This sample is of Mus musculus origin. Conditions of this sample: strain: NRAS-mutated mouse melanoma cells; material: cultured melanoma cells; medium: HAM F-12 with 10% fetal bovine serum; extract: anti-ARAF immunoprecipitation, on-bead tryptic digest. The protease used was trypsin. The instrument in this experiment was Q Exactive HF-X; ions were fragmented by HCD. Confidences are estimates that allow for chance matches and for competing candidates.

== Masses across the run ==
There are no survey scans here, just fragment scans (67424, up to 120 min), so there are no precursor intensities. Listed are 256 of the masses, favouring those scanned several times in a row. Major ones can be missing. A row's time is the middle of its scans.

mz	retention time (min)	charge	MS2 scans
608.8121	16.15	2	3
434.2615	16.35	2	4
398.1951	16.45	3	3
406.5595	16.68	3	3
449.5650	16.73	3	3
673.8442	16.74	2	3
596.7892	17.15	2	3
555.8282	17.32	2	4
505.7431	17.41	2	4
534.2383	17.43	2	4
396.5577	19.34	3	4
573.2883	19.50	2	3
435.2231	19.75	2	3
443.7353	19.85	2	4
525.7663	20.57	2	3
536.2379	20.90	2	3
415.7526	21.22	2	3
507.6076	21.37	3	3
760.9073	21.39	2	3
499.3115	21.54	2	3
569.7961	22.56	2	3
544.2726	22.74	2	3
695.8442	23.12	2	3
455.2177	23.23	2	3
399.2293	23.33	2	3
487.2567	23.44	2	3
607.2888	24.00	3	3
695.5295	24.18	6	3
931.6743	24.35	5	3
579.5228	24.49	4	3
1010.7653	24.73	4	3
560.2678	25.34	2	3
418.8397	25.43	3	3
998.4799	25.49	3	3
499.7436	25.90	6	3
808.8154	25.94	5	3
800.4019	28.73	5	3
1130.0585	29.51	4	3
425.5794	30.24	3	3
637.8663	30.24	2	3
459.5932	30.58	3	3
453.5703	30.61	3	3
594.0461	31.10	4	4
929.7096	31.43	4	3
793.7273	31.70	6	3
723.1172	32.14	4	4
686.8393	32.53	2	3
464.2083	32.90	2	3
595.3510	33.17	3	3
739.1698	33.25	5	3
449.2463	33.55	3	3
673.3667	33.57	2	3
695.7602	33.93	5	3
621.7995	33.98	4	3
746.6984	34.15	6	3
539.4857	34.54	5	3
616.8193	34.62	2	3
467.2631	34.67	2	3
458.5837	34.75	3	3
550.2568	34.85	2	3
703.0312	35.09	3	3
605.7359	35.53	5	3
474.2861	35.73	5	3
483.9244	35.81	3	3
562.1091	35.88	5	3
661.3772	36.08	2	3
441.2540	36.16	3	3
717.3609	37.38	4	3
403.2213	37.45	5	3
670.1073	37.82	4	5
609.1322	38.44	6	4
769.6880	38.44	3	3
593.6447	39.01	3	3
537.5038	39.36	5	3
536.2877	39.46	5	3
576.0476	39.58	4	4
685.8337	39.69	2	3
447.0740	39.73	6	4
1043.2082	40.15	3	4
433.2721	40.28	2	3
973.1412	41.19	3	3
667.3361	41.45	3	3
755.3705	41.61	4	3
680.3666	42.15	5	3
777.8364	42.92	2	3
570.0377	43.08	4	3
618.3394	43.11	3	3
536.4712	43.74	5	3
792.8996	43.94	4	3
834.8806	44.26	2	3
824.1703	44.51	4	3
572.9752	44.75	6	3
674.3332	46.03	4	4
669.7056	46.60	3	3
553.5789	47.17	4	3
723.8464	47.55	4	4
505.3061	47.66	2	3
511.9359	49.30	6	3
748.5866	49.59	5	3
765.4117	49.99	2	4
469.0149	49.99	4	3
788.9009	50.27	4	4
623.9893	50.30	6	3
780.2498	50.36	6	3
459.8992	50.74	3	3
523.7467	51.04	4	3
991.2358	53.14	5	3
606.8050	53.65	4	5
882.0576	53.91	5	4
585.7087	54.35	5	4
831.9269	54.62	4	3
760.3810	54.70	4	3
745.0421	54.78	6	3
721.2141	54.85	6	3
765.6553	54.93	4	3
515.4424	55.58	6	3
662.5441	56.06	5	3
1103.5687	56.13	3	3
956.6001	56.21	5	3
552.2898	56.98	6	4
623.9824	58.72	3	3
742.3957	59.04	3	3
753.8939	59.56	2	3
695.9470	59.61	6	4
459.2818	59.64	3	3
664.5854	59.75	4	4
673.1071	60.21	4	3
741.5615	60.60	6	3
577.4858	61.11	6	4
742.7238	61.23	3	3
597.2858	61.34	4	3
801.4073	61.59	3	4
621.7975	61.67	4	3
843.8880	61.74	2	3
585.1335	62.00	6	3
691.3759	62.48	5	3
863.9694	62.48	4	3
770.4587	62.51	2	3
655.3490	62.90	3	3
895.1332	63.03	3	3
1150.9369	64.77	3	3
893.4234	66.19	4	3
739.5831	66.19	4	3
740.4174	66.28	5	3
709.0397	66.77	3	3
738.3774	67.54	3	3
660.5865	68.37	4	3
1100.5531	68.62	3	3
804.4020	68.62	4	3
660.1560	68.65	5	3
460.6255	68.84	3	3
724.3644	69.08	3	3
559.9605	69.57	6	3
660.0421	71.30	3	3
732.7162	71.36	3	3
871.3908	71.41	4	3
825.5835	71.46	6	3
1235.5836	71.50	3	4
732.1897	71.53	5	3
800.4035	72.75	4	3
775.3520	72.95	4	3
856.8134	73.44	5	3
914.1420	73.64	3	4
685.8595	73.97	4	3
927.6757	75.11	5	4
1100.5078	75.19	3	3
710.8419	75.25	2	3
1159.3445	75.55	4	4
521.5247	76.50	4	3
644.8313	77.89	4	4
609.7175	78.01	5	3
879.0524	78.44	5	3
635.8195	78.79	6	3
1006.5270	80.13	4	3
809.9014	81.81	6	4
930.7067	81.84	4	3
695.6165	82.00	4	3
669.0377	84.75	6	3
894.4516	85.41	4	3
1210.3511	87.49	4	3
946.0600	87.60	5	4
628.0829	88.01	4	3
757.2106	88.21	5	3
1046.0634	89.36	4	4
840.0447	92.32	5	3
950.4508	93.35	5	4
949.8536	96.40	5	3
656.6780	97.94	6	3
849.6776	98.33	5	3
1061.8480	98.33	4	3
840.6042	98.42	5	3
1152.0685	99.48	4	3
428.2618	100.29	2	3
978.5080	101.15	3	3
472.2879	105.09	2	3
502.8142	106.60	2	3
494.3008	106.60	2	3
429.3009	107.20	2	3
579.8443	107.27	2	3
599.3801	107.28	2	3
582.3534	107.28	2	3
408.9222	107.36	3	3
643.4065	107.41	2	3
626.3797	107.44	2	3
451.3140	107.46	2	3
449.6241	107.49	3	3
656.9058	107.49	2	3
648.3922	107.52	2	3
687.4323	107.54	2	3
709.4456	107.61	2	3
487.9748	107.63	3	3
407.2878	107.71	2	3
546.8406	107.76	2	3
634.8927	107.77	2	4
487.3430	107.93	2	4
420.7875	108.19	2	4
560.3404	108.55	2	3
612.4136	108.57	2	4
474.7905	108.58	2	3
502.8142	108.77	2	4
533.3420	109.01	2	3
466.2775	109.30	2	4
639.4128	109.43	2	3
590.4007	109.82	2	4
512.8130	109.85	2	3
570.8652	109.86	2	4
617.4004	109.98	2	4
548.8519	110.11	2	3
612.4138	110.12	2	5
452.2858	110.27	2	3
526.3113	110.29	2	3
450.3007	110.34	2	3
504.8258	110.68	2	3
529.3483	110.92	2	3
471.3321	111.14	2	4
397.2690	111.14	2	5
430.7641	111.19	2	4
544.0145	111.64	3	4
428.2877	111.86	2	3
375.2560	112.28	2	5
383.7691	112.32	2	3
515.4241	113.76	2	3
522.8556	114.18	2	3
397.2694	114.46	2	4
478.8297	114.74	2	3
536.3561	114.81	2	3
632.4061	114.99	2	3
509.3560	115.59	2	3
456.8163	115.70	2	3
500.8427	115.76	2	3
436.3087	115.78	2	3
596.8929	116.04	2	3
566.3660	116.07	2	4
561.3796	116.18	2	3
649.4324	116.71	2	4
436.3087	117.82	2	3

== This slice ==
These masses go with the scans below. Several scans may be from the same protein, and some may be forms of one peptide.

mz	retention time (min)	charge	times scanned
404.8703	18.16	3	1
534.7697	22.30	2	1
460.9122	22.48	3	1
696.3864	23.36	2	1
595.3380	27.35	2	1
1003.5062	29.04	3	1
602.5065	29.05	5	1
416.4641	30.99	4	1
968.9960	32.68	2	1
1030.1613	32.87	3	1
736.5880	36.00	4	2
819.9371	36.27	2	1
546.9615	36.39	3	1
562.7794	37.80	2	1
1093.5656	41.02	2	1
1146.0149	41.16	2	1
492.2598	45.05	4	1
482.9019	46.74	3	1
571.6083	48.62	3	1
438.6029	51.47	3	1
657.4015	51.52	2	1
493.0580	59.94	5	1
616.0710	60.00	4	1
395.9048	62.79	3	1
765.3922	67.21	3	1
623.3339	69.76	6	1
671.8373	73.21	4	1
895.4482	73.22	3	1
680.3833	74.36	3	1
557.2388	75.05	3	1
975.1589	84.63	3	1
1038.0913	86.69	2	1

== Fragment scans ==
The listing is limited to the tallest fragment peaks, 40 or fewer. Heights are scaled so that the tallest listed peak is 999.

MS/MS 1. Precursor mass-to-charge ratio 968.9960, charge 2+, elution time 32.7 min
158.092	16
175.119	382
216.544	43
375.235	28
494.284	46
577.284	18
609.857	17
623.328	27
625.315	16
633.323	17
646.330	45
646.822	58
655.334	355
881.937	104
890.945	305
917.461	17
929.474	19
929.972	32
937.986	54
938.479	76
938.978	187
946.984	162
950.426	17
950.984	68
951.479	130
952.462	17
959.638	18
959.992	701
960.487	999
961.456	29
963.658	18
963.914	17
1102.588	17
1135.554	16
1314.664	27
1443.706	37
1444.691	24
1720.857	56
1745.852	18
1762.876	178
Candidates, best first: {"LGATVADSGVGRTEEYRR": "60%", "other": "40%"}
Source protein: Serine/threonine-protein kinase WNK1 (Wnk1, P83741), if the peptide is right
Identified fragments:
y1-17: 158.092
y1: 175.119
y3: 494.284
y4: 623.328
y11-18^2: 646.330
y11-17^2: 646.822
y11^2: 655.334
b17^2: 881.937
parent-18^2: 959.992
parent-17^2: 960.487
b14: 1314.664
b15: 1443.706
b17-17: 1745.852
b17: 1762.876

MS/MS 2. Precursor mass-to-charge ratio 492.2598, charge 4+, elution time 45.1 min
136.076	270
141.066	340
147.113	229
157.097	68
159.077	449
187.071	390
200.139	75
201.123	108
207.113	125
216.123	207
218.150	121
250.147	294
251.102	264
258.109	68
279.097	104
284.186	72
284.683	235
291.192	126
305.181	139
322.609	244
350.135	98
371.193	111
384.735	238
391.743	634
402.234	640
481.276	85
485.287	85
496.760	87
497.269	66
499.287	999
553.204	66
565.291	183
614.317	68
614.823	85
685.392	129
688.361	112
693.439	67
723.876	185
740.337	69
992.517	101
Candidates, best first: {"LKDYAFVHFEDRGAAVK": "85%", "LKDYAFVHFEDRGAVAK": "5%"}
These differ by one swap of neighbours.
Source protein: Heterogeneous nuclear ribonucleoprotein Q (Hnrnpr, Q8VHM5)
Identified fragments (first sequence):
imm. Y: 136.076
y1: 147.113
y9^2: 496.760
y10^2: 565.291
y11^2: 614.823
y12^2: 688.361
y13^2: 723.876
y9: 992.517

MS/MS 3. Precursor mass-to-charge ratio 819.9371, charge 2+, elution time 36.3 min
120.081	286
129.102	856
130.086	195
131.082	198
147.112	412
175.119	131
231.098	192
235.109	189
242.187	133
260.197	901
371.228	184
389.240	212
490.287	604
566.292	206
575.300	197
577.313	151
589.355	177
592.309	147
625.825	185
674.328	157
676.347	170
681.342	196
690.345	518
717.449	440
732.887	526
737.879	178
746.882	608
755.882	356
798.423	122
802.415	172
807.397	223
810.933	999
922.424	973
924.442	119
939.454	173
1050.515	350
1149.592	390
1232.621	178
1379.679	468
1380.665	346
Candidates, best first: {"FSVSRTEDKVTELK": "99%"}
Source protein: Serine/threonine-protein kinase WNK1 (Wnk1, P83741)
Identified fragments:
imm. F: 120.081
y1-18: 129.102
y1-17: 130.086
y1: 147.112
int. TE: 231.098
b2: 235.109
y2-18: 242.187
y2: 260.197
y3-18: 371.228
y3: 389.240
y4: 490.287
b10-18^2: 566.292
b10^2: 575.300
b5: 577.313
y5: 589.355
b11^2: 625.825
b12-18^2: 681.342
b12^2: 690.345
y6: 717.449
b13-18^2: 737.879
b13^2: 746.882
b7: 807.397
parent-18^2: 810.933
b8: 922.424
b9: 1050.515
b10: 1149.592
b11-18: 1232.621
b12: 1379.679

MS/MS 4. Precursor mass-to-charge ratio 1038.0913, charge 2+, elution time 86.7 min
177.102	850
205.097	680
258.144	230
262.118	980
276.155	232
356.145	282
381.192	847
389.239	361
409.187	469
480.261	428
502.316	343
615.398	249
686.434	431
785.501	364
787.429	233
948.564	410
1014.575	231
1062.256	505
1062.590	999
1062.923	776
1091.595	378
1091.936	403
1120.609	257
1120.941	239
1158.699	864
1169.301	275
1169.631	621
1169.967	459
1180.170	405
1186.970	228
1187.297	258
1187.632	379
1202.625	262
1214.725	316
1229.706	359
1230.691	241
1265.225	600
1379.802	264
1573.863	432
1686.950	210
Candidates, best first: {"VLFVRNLATTVTEEILEK": "90%"}
Source protein: Heterogeneous nuclear ribonucleoprotein Q (Hnrnpr, Q8VHM5)
Identified fragments:
y2-18: 258.144
y2: 276.155
y3: 389.239
y4: 502.316
b5: 615.398
b14^2: 787.429
b11: 1214.725
b14: 1573.863
b15: 1686.950

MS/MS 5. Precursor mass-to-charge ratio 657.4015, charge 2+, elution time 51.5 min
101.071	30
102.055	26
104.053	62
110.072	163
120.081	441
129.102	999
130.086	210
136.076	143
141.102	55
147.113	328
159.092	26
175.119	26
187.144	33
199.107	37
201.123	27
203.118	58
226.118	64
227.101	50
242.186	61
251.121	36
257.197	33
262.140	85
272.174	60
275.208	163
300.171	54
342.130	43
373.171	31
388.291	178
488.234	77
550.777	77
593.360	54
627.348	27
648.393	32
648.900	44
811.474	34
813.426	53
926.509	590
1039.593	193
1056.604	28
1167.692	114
Candidates, best first: {"LWLRIEDIKK": "99%"}
Source protein: Serine/threonine-protein kinase WNK1 (Wnk1, P83741)
Identified fragments:
imm. E: 102.055
y1-18: 129.102
y1-17: 130.086
y1: 147.113
imm. W: 159.092
int. IK: 242.186
y2-18: 257.197
a2: 272.174
y2: 275.208
b2: 300.171
y3: 388.291
parent-18^2: 648.393
parent-18^2 13C: 648.900
b7: 926.509
b8: 1039.593
b9: 1167.692

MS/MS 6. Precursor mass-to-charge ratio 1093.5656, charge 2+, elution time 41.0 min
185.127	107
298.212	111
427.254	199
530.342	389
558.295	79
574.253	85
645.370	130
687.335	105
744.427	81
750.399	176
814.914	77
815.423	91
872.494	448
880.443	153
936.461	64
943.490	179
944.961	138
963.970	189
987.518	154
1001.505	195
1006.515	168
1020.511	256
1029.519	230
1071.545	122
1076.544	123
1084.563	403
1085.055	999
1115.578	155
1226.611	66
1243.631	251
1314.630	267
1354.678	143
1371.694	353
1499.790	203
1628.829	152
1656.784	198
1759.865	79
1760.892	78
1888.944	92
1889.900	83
Candidates, best first: {"ALIEMEKQQQDQVDRNIK": "99%"}
Source protein: Non-POU domain-containing octamer-binding protein (Nono, Q99K48)
Identified fragments:
b2: 185.127
b3: 298.212
b4: 427.254
y4: 530.342
b5: 558.295
y5: 645.370
b6: 687.335
y6: 744.427
y12^2: 750.399
y13^2: 814.914
b7: 815.423
y7: 872.494
y14^2: 880.443
b8: 943.490
y15^2: 944.961
b16^2: 963.970
y8: 987.518
y16^2: 1001.505
b17^2: 1020.511
b9: 1071.545
parent-18^2: 1084.563
parent-17^2: 1085.055
y9: 1115.578
y10-17: 1226.611
y10: 1243.631
b11: 1314.630
y11-17: 1354.678
y11: 1371.694
y12: 1499.790
y13: 1628.829
b14: 1656.784
y14: 1759.865

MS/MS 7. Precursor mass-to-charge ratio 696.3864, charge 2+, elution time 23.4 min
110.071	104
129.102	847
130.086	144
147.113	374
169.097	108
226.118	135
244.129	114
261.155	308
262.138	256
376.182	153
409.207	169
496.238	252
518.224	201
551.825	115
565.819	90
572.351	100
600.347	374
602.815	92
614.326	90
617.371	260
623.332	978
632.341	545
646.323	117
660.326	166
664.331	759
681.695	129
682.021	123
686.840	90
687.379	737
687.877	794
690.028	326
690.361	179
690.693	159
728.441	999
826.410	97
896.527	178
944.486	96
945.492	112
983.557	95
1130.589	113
Candidates, best first: {"RVTSGVKPASFDK": "99%"}
Source protein: Serine/threonine-protein kinase WNK1 (Wnk1, P83741)
Identified fragments:
y1-18: 129.102
y1-17: 130.086
y1: 147.113
int. PA: 169.097
y2-18: 244.129
y2: 262.138
y3: 409.207
y4: 496.238
int. PASFD: 518.224
b11^2: 565.819
a6: 572.351
b6: 600.347
b12-18^2: 614.326
b12^2: 623.332
y6-18: 646.323
y6: 664.331
parent-18^2: 687.379
parent-17^2: 687.877
b7: 728.441
b9: 896.527
b10: 983.557

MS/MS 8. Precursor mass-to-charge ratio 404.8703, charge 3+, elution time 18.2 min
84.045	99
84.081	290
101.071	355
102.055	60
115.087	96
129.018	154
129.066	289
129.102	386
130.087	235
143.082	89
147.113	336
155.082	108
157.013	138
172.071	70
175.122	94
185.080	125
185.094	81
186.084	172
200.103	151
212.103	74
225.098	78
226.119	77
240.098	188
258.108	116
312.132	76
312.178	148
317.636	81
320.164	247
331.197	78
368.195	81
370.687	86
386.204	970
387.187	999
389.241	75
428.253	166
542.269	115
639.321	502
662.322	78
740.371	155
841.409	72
Candidates, best first: {"GAAATTTPTEHR": "99%"}
Source protein: Serine/threonine-protein kinase WNK1 (Wnk1, P83741)
Identified fragments:
imm. E-18: 84.045
a2: 101.071
imm. E: 102.055
b2: 129.066
y1: 175.122
b3: 200.103
y2: 312.178
y5^2: 320.164
y6^2: 370.687
y4: 542.269
y5: 639.321
y6: 740.371
y7: 841.409

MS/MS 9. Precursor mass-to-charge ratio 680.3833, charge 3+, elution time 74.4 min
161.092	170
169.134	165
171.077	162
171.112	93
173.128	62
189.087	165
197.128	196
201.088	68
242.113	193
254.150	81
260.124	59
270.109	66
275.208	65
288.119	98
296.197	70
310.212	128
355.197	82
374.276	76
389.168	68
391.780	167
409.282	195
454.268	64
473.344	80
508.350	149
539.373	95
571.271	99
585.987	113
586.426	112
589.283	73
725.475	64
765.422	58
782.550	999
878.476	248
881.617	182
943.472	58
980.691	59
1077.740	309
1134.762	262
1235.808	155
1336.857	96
Candidates, best first: {"VAIPEVKEIIEGCIRQNK": "60%", "other": "40%"}
Source protein: Serine/threonine-protein kinase WNK1 (Wnk1, P83741), if the peptide is right
Identified fragments:
b2: 171.112
y15^3: 585.987
y13^2: 765.422
y15^2: 878.476

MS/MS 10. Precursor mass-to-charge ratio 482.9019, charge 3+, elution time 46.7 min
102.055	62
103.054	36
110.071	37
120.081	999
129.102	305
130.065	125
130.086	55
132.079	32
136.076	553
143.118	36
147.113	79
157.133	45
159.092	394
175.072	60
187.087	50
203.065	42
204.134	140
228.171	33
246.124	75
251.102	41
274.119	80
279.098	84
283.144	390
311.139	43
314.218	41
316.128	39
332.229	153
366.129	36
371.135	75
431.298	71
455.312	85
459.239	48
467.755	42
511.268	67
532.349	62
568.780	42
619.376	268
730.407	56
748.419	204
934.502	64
Candidates, best first: {"FYDSWESTVKGK": "99%"}
Source protein: Serine/threonine-protein kinase WNK1 (Wnk1, P83741)
Identified fragments:
imm. E: 102.055
imm. F: 120.081
y1-18: 129.102
y1-17: 130.086
imm. Y: 136.076
y1: 147.113
imm. W: 159.092
int. DS-28: 175.072
int. DS: 203.065
y2: 204.134
int. VK: 228.171
int. SW-28: 246.124
int. YD-28: 251.102
int. SW: 274.119
int. YD: 279.098
a2: 283.144
b2: 311.139
y3-18: 314.218
int. WE: 316.128
y3: 332.229
int. YDS: 366.129
y4: 431.298
y8-17^2: 459.239
y8^2: 467.755
y9^2: 511.268
y5: 532.349
y10^2: 568.780
y6: 619.376
y7-18: 730.407
y7: 748.419
y8: 934.502

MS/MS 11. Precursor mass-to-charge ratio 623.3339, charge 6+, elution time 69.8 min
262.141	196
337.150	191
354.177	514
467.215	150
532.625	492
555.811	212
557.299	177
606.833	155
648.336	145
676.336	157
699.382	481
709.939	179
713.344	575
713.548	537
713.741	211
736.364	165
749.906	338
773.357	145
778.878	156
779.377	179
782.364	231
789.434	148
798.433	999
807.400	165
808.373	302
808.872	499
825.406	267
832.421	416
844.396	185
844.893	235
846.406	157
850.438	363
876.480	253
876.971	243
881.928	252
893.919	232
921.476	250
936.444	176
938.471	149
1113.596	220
Candidates, best first: {"LEGEFKQPIAVSSMPQQIGVPTSSLTQVVHSAGRR": "60%", "other": "40%"}
Source protein: Serine/threonine-protein kinase WNK1 (Wnk1, P83741), if the peptide is right
Identified fragments:
int. PQQ: 354.177
y15^3: 532.625
y10^2: 555.811
b10^2: 557.299
b11^2: 606.833
y13^2: 699.382
y14^2: 749.906
y15-18^2: 789.434
y15^2: 798.433
b7: 832.421
y17^2: 876.480
b10: 1113.596

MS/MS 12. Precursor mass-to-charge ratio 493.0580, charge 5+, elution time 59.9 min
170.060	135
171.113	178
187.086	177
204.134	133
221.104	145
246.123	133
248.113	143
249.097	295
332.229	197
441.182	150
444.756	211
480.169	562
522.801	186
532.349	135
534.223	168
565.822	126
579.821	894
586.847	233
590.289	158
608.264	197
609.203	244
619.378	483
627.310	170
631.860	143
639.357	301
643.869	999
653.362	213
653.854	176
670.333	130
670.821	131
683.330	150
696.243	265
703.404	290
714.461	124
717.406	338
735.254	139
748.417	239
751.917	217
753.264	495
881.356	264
Against scan 10, this peptide measures about 1014.57 Da heavier. Shared peaks include that scan's y2, y3, y5, y6 and y7.
Candidates, best first: {"GLQHPNIVRFYDSWESTVKGK": "90%"}
Source protein: Serine/threonine-protein kinase WNK1 (Wnk1, P83741)
Identified fragments:
b2: 171.113
y2: 204.134
y3: 332.229
y5: 532.349
y6: 619.378
y7: 748.417

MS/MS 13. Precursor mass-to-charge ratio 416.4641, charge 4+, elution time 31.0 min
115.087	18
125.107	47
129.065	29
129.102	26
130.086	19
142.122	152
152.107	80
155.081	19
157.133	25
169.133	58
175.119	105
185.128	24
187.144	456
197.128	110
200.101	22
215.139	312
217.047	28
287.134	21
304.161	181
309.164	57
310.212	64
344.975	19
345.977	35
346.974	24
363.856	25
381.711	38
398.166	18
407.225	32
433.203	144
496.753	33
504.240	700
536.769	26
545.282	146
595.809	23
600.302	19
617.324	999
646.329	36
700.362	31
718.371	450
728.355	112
Compared with scan 8, the neutral mass is about 450.24 Da heavier. Shared peaks include that scan's b2, b3 and y1. Shifted by that mass, divided by the ion's charge: scan 8's y5^2 to 545.282 (y8^2 here), y6^2 to 595.809 (y9^2 here).
Candidates, best first: {"GAAATTTPTEHRFFR": "90%"}
Source protein: Serine/threonine-protein kinase WNK1 (Wnk1, P83741)
Identified fragments:
b2: 129.065
y1: 175.119
b3: 200.101
y8^3: 363.856
y5^2: 381.711
y7^2: 496.753
y8-17^2: 536.769
y8^2: 545.282
y9^2: 595.809
y10^2: 646.329

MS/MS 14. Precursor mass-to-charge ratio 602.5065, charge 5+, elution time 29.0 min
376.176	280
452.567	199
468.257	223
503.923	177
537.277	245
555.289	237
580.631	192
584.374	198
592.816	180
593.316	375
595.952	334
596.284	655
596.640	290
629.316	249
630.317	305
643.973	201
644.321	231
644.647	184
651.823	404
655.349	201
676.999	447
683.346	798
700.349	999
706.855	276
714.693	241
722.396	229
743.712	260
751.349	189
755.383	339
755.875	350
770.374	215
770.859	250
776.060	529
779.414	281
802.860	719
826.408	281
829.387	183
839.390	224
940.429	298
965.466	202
Candidates, best first: {"DRPVSQPSLVGSKEEPPPSRSGSGSGGASAK": "90%"}
Source protein: Serine/threonine-protein kinase WNK1 (Wnk1, P83741)
Identified fragments:
b4: 468.257
b15^3: 537.277
b5: 555.289
y21^3: 643.973
y15^2: 651.823
a6: 655.349
y22^3: 676.999
b6: 683.346
y16^2: 700.349
y23^3: 714.693
y24^3: 743.712
y25^3: 776.060
y18^2: 829.387
y21^2: 965.466

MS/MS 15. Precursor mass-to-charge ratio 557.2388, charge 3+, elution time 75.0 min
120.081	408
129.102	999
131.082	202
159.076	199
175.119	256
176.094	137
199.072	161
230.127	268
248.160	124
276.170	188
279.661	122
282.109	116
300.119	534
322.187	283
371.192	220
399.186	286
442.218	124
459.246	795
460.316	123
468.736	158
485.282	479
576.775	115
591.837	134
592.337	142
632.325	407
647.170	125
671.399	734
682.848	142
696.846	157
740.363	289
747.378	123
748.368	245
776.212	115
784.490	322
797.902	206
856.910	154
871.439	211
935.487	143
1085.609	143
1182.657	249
Candidates, best first: no peptide assigned

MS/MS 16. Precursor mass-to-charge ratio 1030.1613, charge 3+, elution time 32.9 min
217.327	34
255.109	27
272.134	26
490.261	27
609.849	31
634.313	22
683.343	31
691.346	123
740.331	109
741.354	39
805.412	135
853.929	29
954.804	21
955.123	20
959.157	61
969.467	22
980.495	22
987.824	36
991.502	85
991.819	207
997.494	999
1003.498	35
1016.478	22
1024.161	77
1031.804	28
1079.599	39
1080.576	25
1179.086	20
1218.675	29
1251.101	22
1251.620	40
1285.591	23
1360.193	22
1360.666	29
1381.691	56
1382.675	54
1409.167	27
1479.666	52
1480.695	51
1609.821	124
Candidates, best first: {"DRPVSQPSLVGSKEEPPPSRS(ph)GSGSGGASAK": "40%", "DRPVSQPSLVGSKEEPPPSRSGS(ph)GSGGASAK": "25%", "DRPVSQPSLVGSKEEPPPS(ph)RSGSGSGGASAK": "20%", "other": "15%"}
Positional isomers that this scan does not fully resolve.
Source protein: Serine/threonine-protein kinase WNK1 (Wnk1, P83741)
Identified fragments (first sequence):
b2-17: 255.109
b2: 272.134
y6: 490.261
y8: 634.313
b6: 683.343
y16-98^2: 691.346
y16^2: 740.331
b15^2: 805.412
b16^2: 853.929
y30^3: 991.819
parent-98^3: 997.494
y12-98: 1003.498
parent-18^3: 1024.161
b10: 1079.599
b23-98^2: 1179.086
b25-98^2: 1251.101
y29-98^2: 1360.193
y28^2: 1360.666
y16-98: 1381.691
y29^2: 1409.167
y16: 1479.666
b15: 1609.821

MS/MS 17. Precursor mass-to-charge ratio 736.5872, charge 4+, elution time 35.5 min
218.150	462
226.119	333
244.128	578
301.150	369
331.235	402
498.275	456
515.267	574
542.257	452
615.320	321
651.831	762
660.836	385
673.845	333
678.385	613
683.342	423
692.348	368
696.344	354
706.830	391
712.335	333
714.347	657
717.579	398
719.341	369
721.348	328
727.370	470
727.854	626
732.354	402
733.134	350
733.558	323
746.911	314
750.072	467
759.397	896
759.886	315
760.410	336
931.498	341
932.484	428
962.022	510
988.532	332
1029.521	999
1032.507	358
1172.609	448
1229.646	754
Candidates, best first: unknown

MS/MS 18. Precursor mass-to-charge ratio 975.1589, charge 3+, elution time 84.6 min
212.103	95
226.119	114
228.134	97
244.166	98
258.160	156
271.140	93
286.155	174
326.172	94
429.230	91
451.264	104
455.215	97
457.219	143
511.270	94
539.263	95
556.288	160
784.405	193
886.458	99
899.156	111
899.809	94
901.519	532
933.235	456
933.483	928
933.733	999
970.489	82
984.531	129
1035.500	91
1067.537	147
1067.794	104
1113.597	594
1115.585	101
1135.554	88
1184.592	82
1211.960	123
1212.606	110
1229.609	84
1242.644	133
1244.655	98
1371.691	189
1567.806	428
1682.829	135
Candidates, best first: {"VWGNVVTVEWADPVEEPDPEVMAKVK": "90%"}
Source protein: Heterogeneous nuclear ribonucleoprotein Q (Hnrnpr, Q8VHM5)
Identified fragments:
a2: 258.160
int. GNV: 271.140
b2: 286.155
int. PVE: 326.172
y8^2: 451.264
int. PVEE: 455.215
b4: 457.219
b5-17: 539.263
b5: 556.288
y14^2: 784.405
y8: 901.519
y10: 1113.597
y21^2: 1184.592
y11: 1242.644
y12: 1371.691
y14: 1567.806
y15: 1682.829

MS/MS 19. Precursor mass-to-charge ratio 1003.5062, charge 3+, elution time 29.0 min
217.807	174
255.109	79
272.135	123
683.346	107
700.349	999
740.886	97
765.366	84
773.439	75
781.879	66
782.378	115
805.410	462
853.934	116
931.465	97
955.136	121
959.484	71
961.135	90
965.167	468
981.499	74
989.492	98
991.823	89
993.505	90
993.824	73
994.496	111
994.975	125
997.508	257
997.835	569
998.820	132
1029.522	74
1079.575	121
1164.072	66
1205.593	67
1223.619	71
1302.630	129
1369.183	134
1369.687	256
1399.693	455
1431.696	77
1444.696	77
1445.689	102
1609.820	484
Candidates, best first: {"DRPVSQPSLVGSKEEPPPSRSGSGSGGASAK": "90%"}
Source protein: Serine/threonine-protein kinase WNK1 (Wnk1, P83741)
Identified fragments:
b2-17: 255.109
b2: 272.135
b6: 683.346
y16^2: 700.349
b14^2: 740.886
b15^2: 805.410
b16^2: 853.934
b19^2: 994.496
parent-18^3: 997.508
parent-17^3: 997.835
b10: 1079.575
y14: 1205.593
b12: 1223.619
y15: 1302.630
y29^2: 1369.183
y29^2 13C: 1369.687
y16: 1399.693
b30^2: 1431.696
b15: 1609.820

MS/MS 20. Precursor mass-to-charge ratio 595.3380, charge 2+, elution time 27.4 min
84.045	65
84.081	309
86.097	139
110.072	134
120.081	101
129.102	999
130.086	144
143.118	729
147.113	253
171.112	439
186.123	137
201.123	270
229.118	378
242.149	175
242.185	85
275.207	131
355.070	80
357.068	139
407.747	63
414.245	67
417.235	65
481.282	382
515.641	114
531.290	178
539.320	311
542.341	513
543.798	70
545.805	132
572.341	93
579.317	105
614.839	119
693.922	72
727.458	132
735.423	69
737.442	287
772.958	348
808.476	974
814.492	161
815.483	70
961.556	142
Candidates, best first: {"VEFSGKPAARK": "99%"}
Source protein: Non-POU domain-containing octamer-binding protein (Nono, Q99K48)
Identified fragments:
imm. E-18: 84.045
imm. K-17: 84.081
imm. F: 120.081
y1-18: 129.102
y1-17: 130.086
y1: 147.113
a2: 201.123
b2: 229.118
y8^2: 407.747
y9^2: 481.282
y5: 542.341
y10^2: 545.805
y7: 727.458
y8: 814.492
y9: 961.556

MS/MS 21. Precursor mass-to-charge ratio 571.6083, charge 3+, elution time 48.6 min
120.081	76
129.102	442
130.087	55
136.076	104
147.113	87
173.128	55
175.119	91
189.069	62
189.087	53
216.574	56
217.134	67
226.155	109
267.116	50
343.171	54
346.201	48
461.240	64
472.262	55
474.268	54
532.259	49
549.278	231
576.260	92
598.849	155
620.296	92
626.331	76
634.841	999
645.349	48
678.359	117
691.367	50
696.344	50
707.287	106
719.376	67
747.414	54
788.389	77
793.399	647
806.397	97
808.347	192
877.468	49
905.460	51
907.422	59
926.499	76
Candidates, best first: {"MGRFQVSVTMDDAQK": "99%"}
Source protein: Serine/threonine-protein kinase WNK1 (Wnk1, P83741)
Identified fragments:
imm. F: 120.081
y1-18: 129.102
y1-17: 130.087
y1: 147.113
b2: 189.069
y4: 461.240
y5: 576.260
b5: 620.296
a6: 691.367
b6: 719.376
b7-18: 788.389
b7: 806.397
y7: 808.347
a8: 877.468
b8: 905.460
y8: 907.422
Probable co-eluting peptide: RGEPAIYRPLDPKPFPNYR (4+, m/z 572.31): y1 175.119, b3 343.171, y4 549.278, y5 696.344, y6 793.399

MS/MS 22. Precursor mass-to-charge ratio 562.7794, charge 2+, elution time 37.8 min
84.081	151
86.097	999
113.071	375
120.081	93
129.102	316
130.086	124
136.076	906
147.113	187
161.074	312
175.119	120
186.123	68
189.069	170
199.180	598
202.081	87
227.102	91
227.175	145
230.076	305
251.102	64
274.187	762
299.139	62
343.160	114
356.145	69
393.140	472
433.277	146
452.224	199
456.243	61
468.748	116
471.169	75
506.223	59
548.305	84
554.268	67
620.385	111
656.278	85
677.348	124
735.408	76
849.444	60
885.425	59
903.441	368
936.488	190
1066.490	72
Candidates, best first: {"GMSNDGRFLK": "90%"}
Source protein: Serine/threonine-protein kinase WNK1 (Wnk1, P83741)
Identified fragments:
imm. K-17: 84.081
imm. L/I: 86.097
imm. F: 120.081
y1-18: 129.102
y1-17: 130.086
y1: 147.113
a2: 161.074
b2: 189.069
y8^2: 468.748
parent-17^2: 554.268
y5: 620.385
y6: 735.408
y8: 936.488

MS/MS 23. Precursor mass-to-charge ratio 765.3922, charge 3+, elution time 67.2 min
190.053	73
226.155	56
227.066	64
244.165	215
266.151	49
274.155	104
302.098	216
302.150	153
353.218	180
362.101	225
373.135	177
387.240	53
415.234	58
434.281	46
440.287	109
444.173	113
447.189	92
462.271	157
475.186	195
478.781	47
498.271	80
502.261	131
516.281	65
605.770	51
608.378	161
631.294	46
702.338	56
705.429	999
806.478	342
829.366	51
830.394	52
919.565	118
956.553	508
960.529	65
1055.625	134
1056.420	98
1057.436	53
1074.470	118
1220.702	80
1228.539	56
Candidates, best first: {"(ac)-SDGAAEKQSGTPGFLTPPAPVPK": "99%"}
Source protein: Serine/threonine-protein kinase WNK1 (Wnk1, P83741)
Identified fragments:
y2-18: 226.155
b2-18: 227.066
y2: 244.165
int. PPA: 266.151
b3: 302.098
int. PGF: 302.150
y7^2: 353.218
b4: 373.135
int. PGFL: 415.234
y4: 440.287
b5: 444.173
int. PPAPV: 462.271
int. PGFLT: 516.281
b13-18^2: 605.770
y6: 608.378
y7: 705.429
y8: 806.478
b8: 829.366
y9: 919.565
b11-17: 1057.436
b11: 1074.470
y12: 1220.702
b13: 1228.539

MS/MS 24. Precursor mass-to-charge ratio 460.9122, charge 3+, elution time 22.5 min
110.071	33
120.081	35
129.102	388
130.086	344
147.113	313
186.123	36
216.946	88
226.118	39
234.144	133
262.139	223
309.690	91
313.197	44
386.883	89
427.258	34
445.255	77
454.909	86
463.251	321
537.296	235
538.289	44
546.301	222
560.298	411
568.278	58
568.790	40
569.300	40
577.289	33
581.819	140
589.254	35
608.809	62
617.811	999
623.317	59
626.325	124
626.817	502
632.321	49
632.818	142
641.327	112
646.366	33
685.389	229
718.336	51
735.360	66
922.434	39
Candidates, best first: {"VGRFSVSRTEDK": "99%"}
Source protein: Serine/threonine-protein kinase WNK1 (Wnk1, P83741)
Identified fragments:
imm. F: 120.081
a2: 129.102
y1-17: 130.086
y1: 147.113
y2: 262.139
b3: 313.197
b8^2: 445.255
parent-18^3: 454.909
b10^2: 560.298
b11-18^2: 608.809
b11^2: 617.811
y11-18^2: 632.321
y11-17^2: 632.818
y11^2: 641.327
b6: 646.366
y6-17: 718.336
y6: 735.360

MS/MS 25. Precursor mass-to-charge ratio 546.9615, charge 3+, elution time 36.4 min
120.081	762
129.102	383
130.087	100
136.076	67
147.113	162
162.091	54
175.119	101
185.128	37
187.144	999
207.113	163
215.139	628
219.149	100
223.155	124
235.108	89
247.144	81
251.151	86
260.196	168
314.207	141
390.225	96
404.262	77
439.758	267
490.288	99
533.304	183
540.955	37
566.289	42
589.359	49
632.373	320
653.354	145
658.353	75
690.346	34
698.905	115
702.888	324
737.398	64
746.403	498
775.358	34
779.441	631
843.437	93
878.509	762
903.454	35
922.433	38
The same neutral mass as scan 3, in a different charge state and at about the same time. The peaks in common include that scan's b2, b8, b12^2, y1, y2, y4 and y5.
Candidates, best first: {"FSVSRTEDKVTELK": "99%"}
Source protein: Serine/threonine-protein kinase WNK1 (Wnk1, P83741)
Identified fragments:
imm. F: 120.081
y1-18: 129.102
y1-17: 130.087
y1: 147.113
a2: 207.113
b2: 235.108
y2: 260.196
y4: 490.288
parent-18^3: 540.955
b10-18^2: 566.289
y5: 589.359
y11^2: 653.354
b12^2: 690.346
y12^2: 702.888
y13-18^2: 737.398
y13^2: 746.403
b8: 922.433
Probable co-eluting peptide: TIVFVETKR (2+, m/z 546.82): y1 175.119, b2 215.139, b3 314.207, y3 404.262, y4 533.304, y5 632.373, y6 779.441, y7 878.509

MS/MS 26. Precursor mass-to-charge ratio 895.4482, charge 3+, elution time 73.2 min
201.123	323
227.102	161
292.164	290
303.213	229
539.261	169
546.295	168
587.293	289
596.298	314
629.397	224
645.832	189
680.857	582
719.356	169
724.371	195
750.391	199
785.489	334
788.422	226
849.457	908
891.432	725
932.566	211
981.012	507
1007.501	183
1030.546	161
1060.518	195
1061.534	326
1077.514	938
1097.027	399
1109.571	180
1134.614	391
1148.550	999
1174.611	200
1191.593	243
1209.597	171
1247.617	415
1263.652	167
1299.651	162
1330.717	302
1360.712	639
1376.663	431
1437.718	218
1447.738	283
Candidates, best first: {"TVYKGLDTETTVEVAWCELQDRK": "99%"}
Source protein: Serine/threonine-protein kinase WNK1 (Wnk1, P83741)
Identified fragments:
b2: 201.123
int. YK: 292.164
y2: 303.213
y8^2: 539.261
y4: 546.295
b11-18^2: 596.298
b12-18^2: 645.832
b13^2: 719.356
y6: 788.422
y7: 891.432
b9: 1007.501
y8: 1077.514
y19^2: 1097.027
y9: 1148.550
b11-18: 1191.593
b11: 1209.597
y10: 1247.617
y11: 1376.663
b13: 1437.718
Probable co-eluting peptide: GSGLGLHGAVPDIGVKGPSFNVASPESDFGVSLKGPK (4+, m/z 895.22): y6 629.397, b9 750.391, y8 785.489, b10 849.457, b12 1061.534, y11 1134.614, b13 1174.611, y12 1263.652, b15 1330.717, y13 1360.712, y14 1447.738

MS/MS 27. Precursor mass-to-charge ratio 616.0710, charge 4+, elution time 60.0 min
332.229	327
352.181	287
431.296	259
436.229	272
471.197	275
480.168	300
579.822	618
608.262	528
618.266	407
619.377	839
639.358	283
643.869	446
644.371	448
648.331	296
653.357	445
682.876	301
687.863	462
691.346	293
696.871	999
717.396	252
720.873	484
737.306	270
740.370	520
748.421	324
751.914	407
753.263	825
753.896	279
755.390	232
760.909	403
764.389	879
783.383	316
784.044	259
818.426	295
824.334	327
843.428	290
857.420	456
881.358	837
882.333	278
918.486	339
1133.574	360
The same neutral mass as scan 12, at another charge and at about the same time. Shared peaks include that scan's y3, y6 and y7.
Candidates, best first: {"GLQHPNIVRFYDSWESTVKGK": "90%"}
Source protein: Serine/threonine-protein kinase WNK1 (Wnk1, P83741)
Identified fragments:
y3: 332.229
y4: 431.296
b4: 436.229
y6: 619.377
b12^2: 720.873
y7: 748.421
b13-18^2: 755.390
b13^2: 764.389
b14^2: 857.420

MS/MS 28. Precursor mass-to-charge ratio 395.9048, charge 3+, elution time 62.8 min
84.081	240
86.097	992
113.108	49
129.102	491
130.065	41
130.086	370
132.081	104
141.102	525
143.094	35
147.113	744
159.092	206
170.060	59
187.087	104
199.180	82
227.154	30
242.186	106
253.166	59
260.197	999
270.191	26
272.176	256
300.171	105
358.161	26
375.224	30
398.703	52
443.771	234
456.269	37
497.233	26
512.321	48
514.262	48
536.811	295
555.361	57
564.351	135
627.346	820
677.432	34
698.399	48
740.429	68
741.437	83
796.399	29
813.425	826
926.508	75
Relative to scan 5, the neutral mass is about 128.10 Da lighter. The peaks in common include scan 5's b2, b7 and y1. Moved by the same mass: scan 5's y3 to 260.197 (y2 here).
Candidates, best first: {"LWLRIEDIK": "99%"}
Source protein: Serine/threonine-protein kinase WNK1 (Wnk1, P83741)
Identified fragments:
imm. K-17: 84.081
imm. L/I: 86.097
y1-18: 129.102
y1-17: 130.086
y1: 147.113
imm. W: 159.092
y2-18: 242.186
y2: 260.197
int. LR: 270.191
a2: 272.176
b2: 300.171
int. IED: 358.161
y3: 375.224
y7^2: 443.771
int. WLR: 456.269
int. LRIE: 512.321
int. RIED: 514.262
y8^2: 536.811
b7: 926.508

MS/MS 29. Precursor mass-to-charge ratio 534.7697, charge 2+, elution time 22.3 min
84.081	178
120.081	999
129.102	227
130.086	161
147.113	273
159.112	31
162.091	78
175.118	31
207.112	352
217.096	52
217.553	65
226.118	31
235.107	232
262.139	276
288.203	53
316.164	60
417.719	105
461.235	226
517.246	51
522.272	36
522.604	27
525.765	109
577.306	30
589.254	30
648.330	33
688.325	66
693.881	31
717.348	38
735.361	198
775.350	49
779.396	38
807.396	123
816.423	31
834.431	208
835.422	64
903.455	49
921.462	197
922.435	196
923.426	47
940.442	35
Against scan 24, this peptide measures about 312.19 Da lighter. Shared peaks include scan 24's y1, y2 and y6.
Candidates, best first: {"FSVSRTEDK": "99%"}
Source protein: Serine/threonine-protein kinase WNK1 (Wnk1, P83741)
Identified fragments:
imm. K-17: 84.081
imm. F: 120.081
y1-18: 129.102
y1-17: 130.086
y1: 147.113
a2: 207.112
b2-18: 217.096
b2: 235.107
y2: 262.139
b3-18: 316.164
y7^2: 417.719
y8^2: 461.235
parent-18^2: 525.765
b5: 577.306
y5: 648.330
y6-18: 717.348
y6: 735.361
b7: 807.396
y7-18: 816.423
y7: 834.431
y8-18: 903.455
y8: 921.462

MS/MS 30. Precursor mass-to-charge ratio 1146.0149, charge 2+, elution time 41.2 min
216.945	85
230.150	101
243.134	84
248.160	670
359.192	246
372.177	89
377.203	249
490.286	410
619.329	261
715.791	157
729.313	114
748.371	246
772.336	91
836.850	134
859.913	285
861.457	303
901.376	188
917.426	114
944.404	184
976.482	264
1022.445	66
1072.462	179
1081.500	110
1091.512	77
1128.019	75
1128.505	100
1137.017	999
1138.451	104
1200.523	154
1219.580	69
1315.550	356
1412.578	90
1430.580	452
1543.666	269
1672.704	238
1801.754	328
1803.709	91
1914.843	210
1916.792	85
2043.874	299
Candidates, best first: {"EAQEDRSQQQDDIEELETK": "99%"}
Source protein: Serine/threonine-protein kinase WNK1 (Wnk1, P83741)
Identified fragments:
y2-18: 230.150
int. IE: 243.134
y2: 248.160
y3-18: 359.192
int. IEE: 372.177
y3: 377.203
y4: 490.286
y5: 619.329
b12^2: 715.791
b6: 729.313
y6: 748.371
b13^2: 772.336
b14^2: 836.850
y14^2: 859.913
y7: 861.457
b15^2: 901.376
y15^2: 917.426
b8: 944.404
y8: 976.482
b17^2: 1022.445
b9: 1072.462
y18^2: 1081.500
y9: 1091.512
parent-18^2: 1137.017
b10: 1200.523
y10: 1219.580
b11: 1315.550
b12-18: 1412.578
b12: 1430.580
b13: 1543.666
b14: 1672.704
b15: 1801.754
b16: 1914.843
b17: 2043.874

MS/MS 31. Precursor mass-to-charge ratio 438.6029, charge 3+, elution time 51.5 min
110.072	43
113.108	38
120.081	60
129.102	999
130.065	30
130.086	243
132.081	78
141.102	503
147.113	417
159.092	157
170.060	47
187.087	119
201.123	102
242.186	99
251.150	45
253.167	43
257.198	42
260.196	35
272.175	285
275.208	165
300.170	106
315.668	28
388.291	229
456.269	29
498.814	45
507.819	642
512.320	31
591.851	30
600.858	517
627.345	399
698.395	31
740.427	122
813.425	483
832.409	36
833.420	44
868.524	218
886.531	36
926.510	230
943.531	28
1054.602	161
Same neutral mass as scan 5, in a different charge state and at about the same time. Shared peaks include scan 5's b2, b7, y1, y2 and y3.
Candidates, best first: {"LWLRIEDIKK": "99%"}
Source protein: Serine/threonine-protein kinase WNK1 (Wnk1, P83741)
Identified fragments:
y1-18: 129.102
y1-17: 130.086
y1: 147.113
imm. W: 159.092
int. IK: 242.186
y2-18: 257.198
a2: 272.175
y2: 275.208
b2: 300.170
y3: 388.291
int. WLR: 456.269
y8-18^2: 498.814
y8^2: 507.819
int. LRIE: 512.320
y9-18^2: 591.851
y9^2: 600.858
b7: 926.510

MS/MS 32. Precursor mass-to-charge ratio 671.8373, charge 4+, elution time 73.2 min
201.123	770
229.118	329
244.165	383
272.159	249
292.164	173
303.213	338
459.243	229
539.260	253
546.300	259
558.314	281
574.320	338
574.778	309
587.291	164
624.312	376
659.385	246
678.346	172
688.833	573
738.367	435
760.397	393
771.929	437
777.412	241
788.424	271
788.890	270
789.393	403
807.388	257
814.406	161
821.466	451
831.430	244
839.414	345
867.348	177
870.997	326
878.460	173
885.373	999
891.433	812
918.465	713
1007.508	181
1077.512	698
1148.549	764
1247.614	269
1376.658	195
The same neutral mass as scan 26, in a different charge state and at about the same time. The peaks in common include scan 26's y4, y6, y7, y8, y8^2, y9, y10 and y11.
Candidates, best first: {"TVYKGLDTETTVEVAWCELQDRK": "99%"}
Source protein: Serine/threonine-protein kinase WNK1 (Wnk1, P83741)
Identified fragments:
b2: 201.123
int. LD: 229.118
int. YK: 292.164
y2: 303.213
y8^2: 539.260
y4: 546.300
y9^2: 574.778
y10^2: 624.312
y5: 659.385
y11^2: 688.833
y12^2: 738.367
b7: 777.412
y6: 788.424
y13^2: 788.890
y13^2 13C: 789.393
y14^2: 839.414
b8: 878.460
y7: 891.433
b9: 1007.508
y8: 1077.512
y9: 1148.549
y10: 1247.614
y11: 1376.658
Probable co-eluting peptide: YYRESADPLSAWLQDAK (3+, m/z 671.66): y5 574.320, y6 760.397, y7 831.430, b7 885.373, y8 918.465

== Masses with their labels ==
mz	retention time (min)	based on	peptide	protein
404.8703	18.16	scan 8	GAAATTTPTEHR	Wnk1
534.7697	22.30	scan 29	FSVSRTEDK	Wnk1
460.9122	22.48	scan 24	VGRFSVSRTEDK	Wnk1
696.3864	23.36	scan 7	RVTSGVKPASFDK	Wnk1
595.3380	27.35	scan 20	VEFSGKPAARK	Nono
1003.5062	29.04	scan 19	DRPVSQPSLVGSKEEPPPSRSGSGSGGASAK	Wnk1
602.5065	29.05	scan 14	DRPVSQPSLVGSKEEPPPSRSGSGSGGASAK	Wnk1
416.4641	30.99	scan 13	GAAATTTPTEHRFFR	Wnk1
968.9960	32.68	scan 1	LGATVADSGVGRTEEYRR (uncertain)	Wnk1, if the peptide is right
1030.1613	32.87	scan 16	DRPVSQPSLVGSKEEPPPSRS(ph)GSGSGGASAK (site uncertain)	Wnk1
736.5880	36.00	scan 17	unlabelled	-
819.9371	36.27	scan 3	FSVSRTEDKVTELK	Wnk1
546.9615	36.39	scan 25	FSVSRTEDKVTELK	Wnk1
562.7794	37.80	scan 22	GMSNDGRFLK	Wnk1
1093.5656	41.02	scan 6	ALIEMEKQQQDQVDRNIK	Nono
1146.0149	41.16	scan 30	EAQEDRSQQQDDIEELETK	Wnk1
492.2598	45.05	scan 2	LKDYAFVHFEDRGAAVK	Hnrnpr
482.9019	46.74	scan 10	FYDSWESTVKGK	Wnk1
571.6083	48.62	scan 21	MGRFQVSVTMDDAQK	Wnk1
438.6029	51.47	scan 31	LWLRIEDIKK	Wnk1
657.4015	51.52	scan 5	LWLRIEDIKK	Wnk1
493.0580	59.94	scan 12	GLQHPNIVRFYDSWESTVKGK	Wnk1
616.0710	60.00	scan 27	GLQHPNIVRFYDSWESTVKGK	Wnk1
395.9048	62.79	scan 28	LWLRIEDIK	Wnk1
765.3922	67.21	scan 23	(ac)-SDGAAEKQSGTPGFLTPPAPVPK	Wnk1
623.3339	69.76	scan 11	LEGEFKQPIAVSSMPQQIGVPTSSLTQVVHSAGRR (uncertain)	Wnk1, if the peptide is right
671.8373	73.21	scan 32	TVYKGLDTETTVEVAWCELQDRK	Wnk1
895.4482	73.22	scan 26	TVYKGLDTETTVEVAWCELQDRK	Wnk1
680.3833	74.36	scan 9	VAIPEVKEIIEGCIRQNK (uncertain)	Wnk1, if the peptide is right
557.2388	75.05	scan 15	unlabelled	-
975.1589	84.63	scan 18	VWGNVVTVEWADPVEEPDPEVMAKVK	Hnrnpr
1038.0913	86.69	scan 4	VLFVRNLATTVTEEILEK	Hnrnpr

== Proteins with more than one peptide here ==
- Scans 2, 4 and 18: 3 peptides of Heterogeneous nuclear ribonucleoprotein Q (Hnrnpr, Q8VHM5). These scans cover residues 316-359 and 373-389 of its 632 residues.
- Scans 3, 5, 7, 8, 10, 12, 13, 14, 16, 19, 21, 22, 23, 24, 25, 26, 27, 28, 29, 30, 31 and 32: 16 peptides of Serine/threonine-protein kinase WNK1 (Wnk1, P83741). These scans cover residues 2-24, 65-79, 161-210, 213-222, 234-256, 274-294, 434-446, 502-511, 1852-1866 and 1950-1966 of its 2377 residues. Scans 1, 9 and 11 may belong here too.
- Scans 6 and 20: 2 peptides of Non-POU domain-containing octamer-binding protein (Nono, Q99K48). These scans cover residues 195-205 and 275-292 of its 473 residues.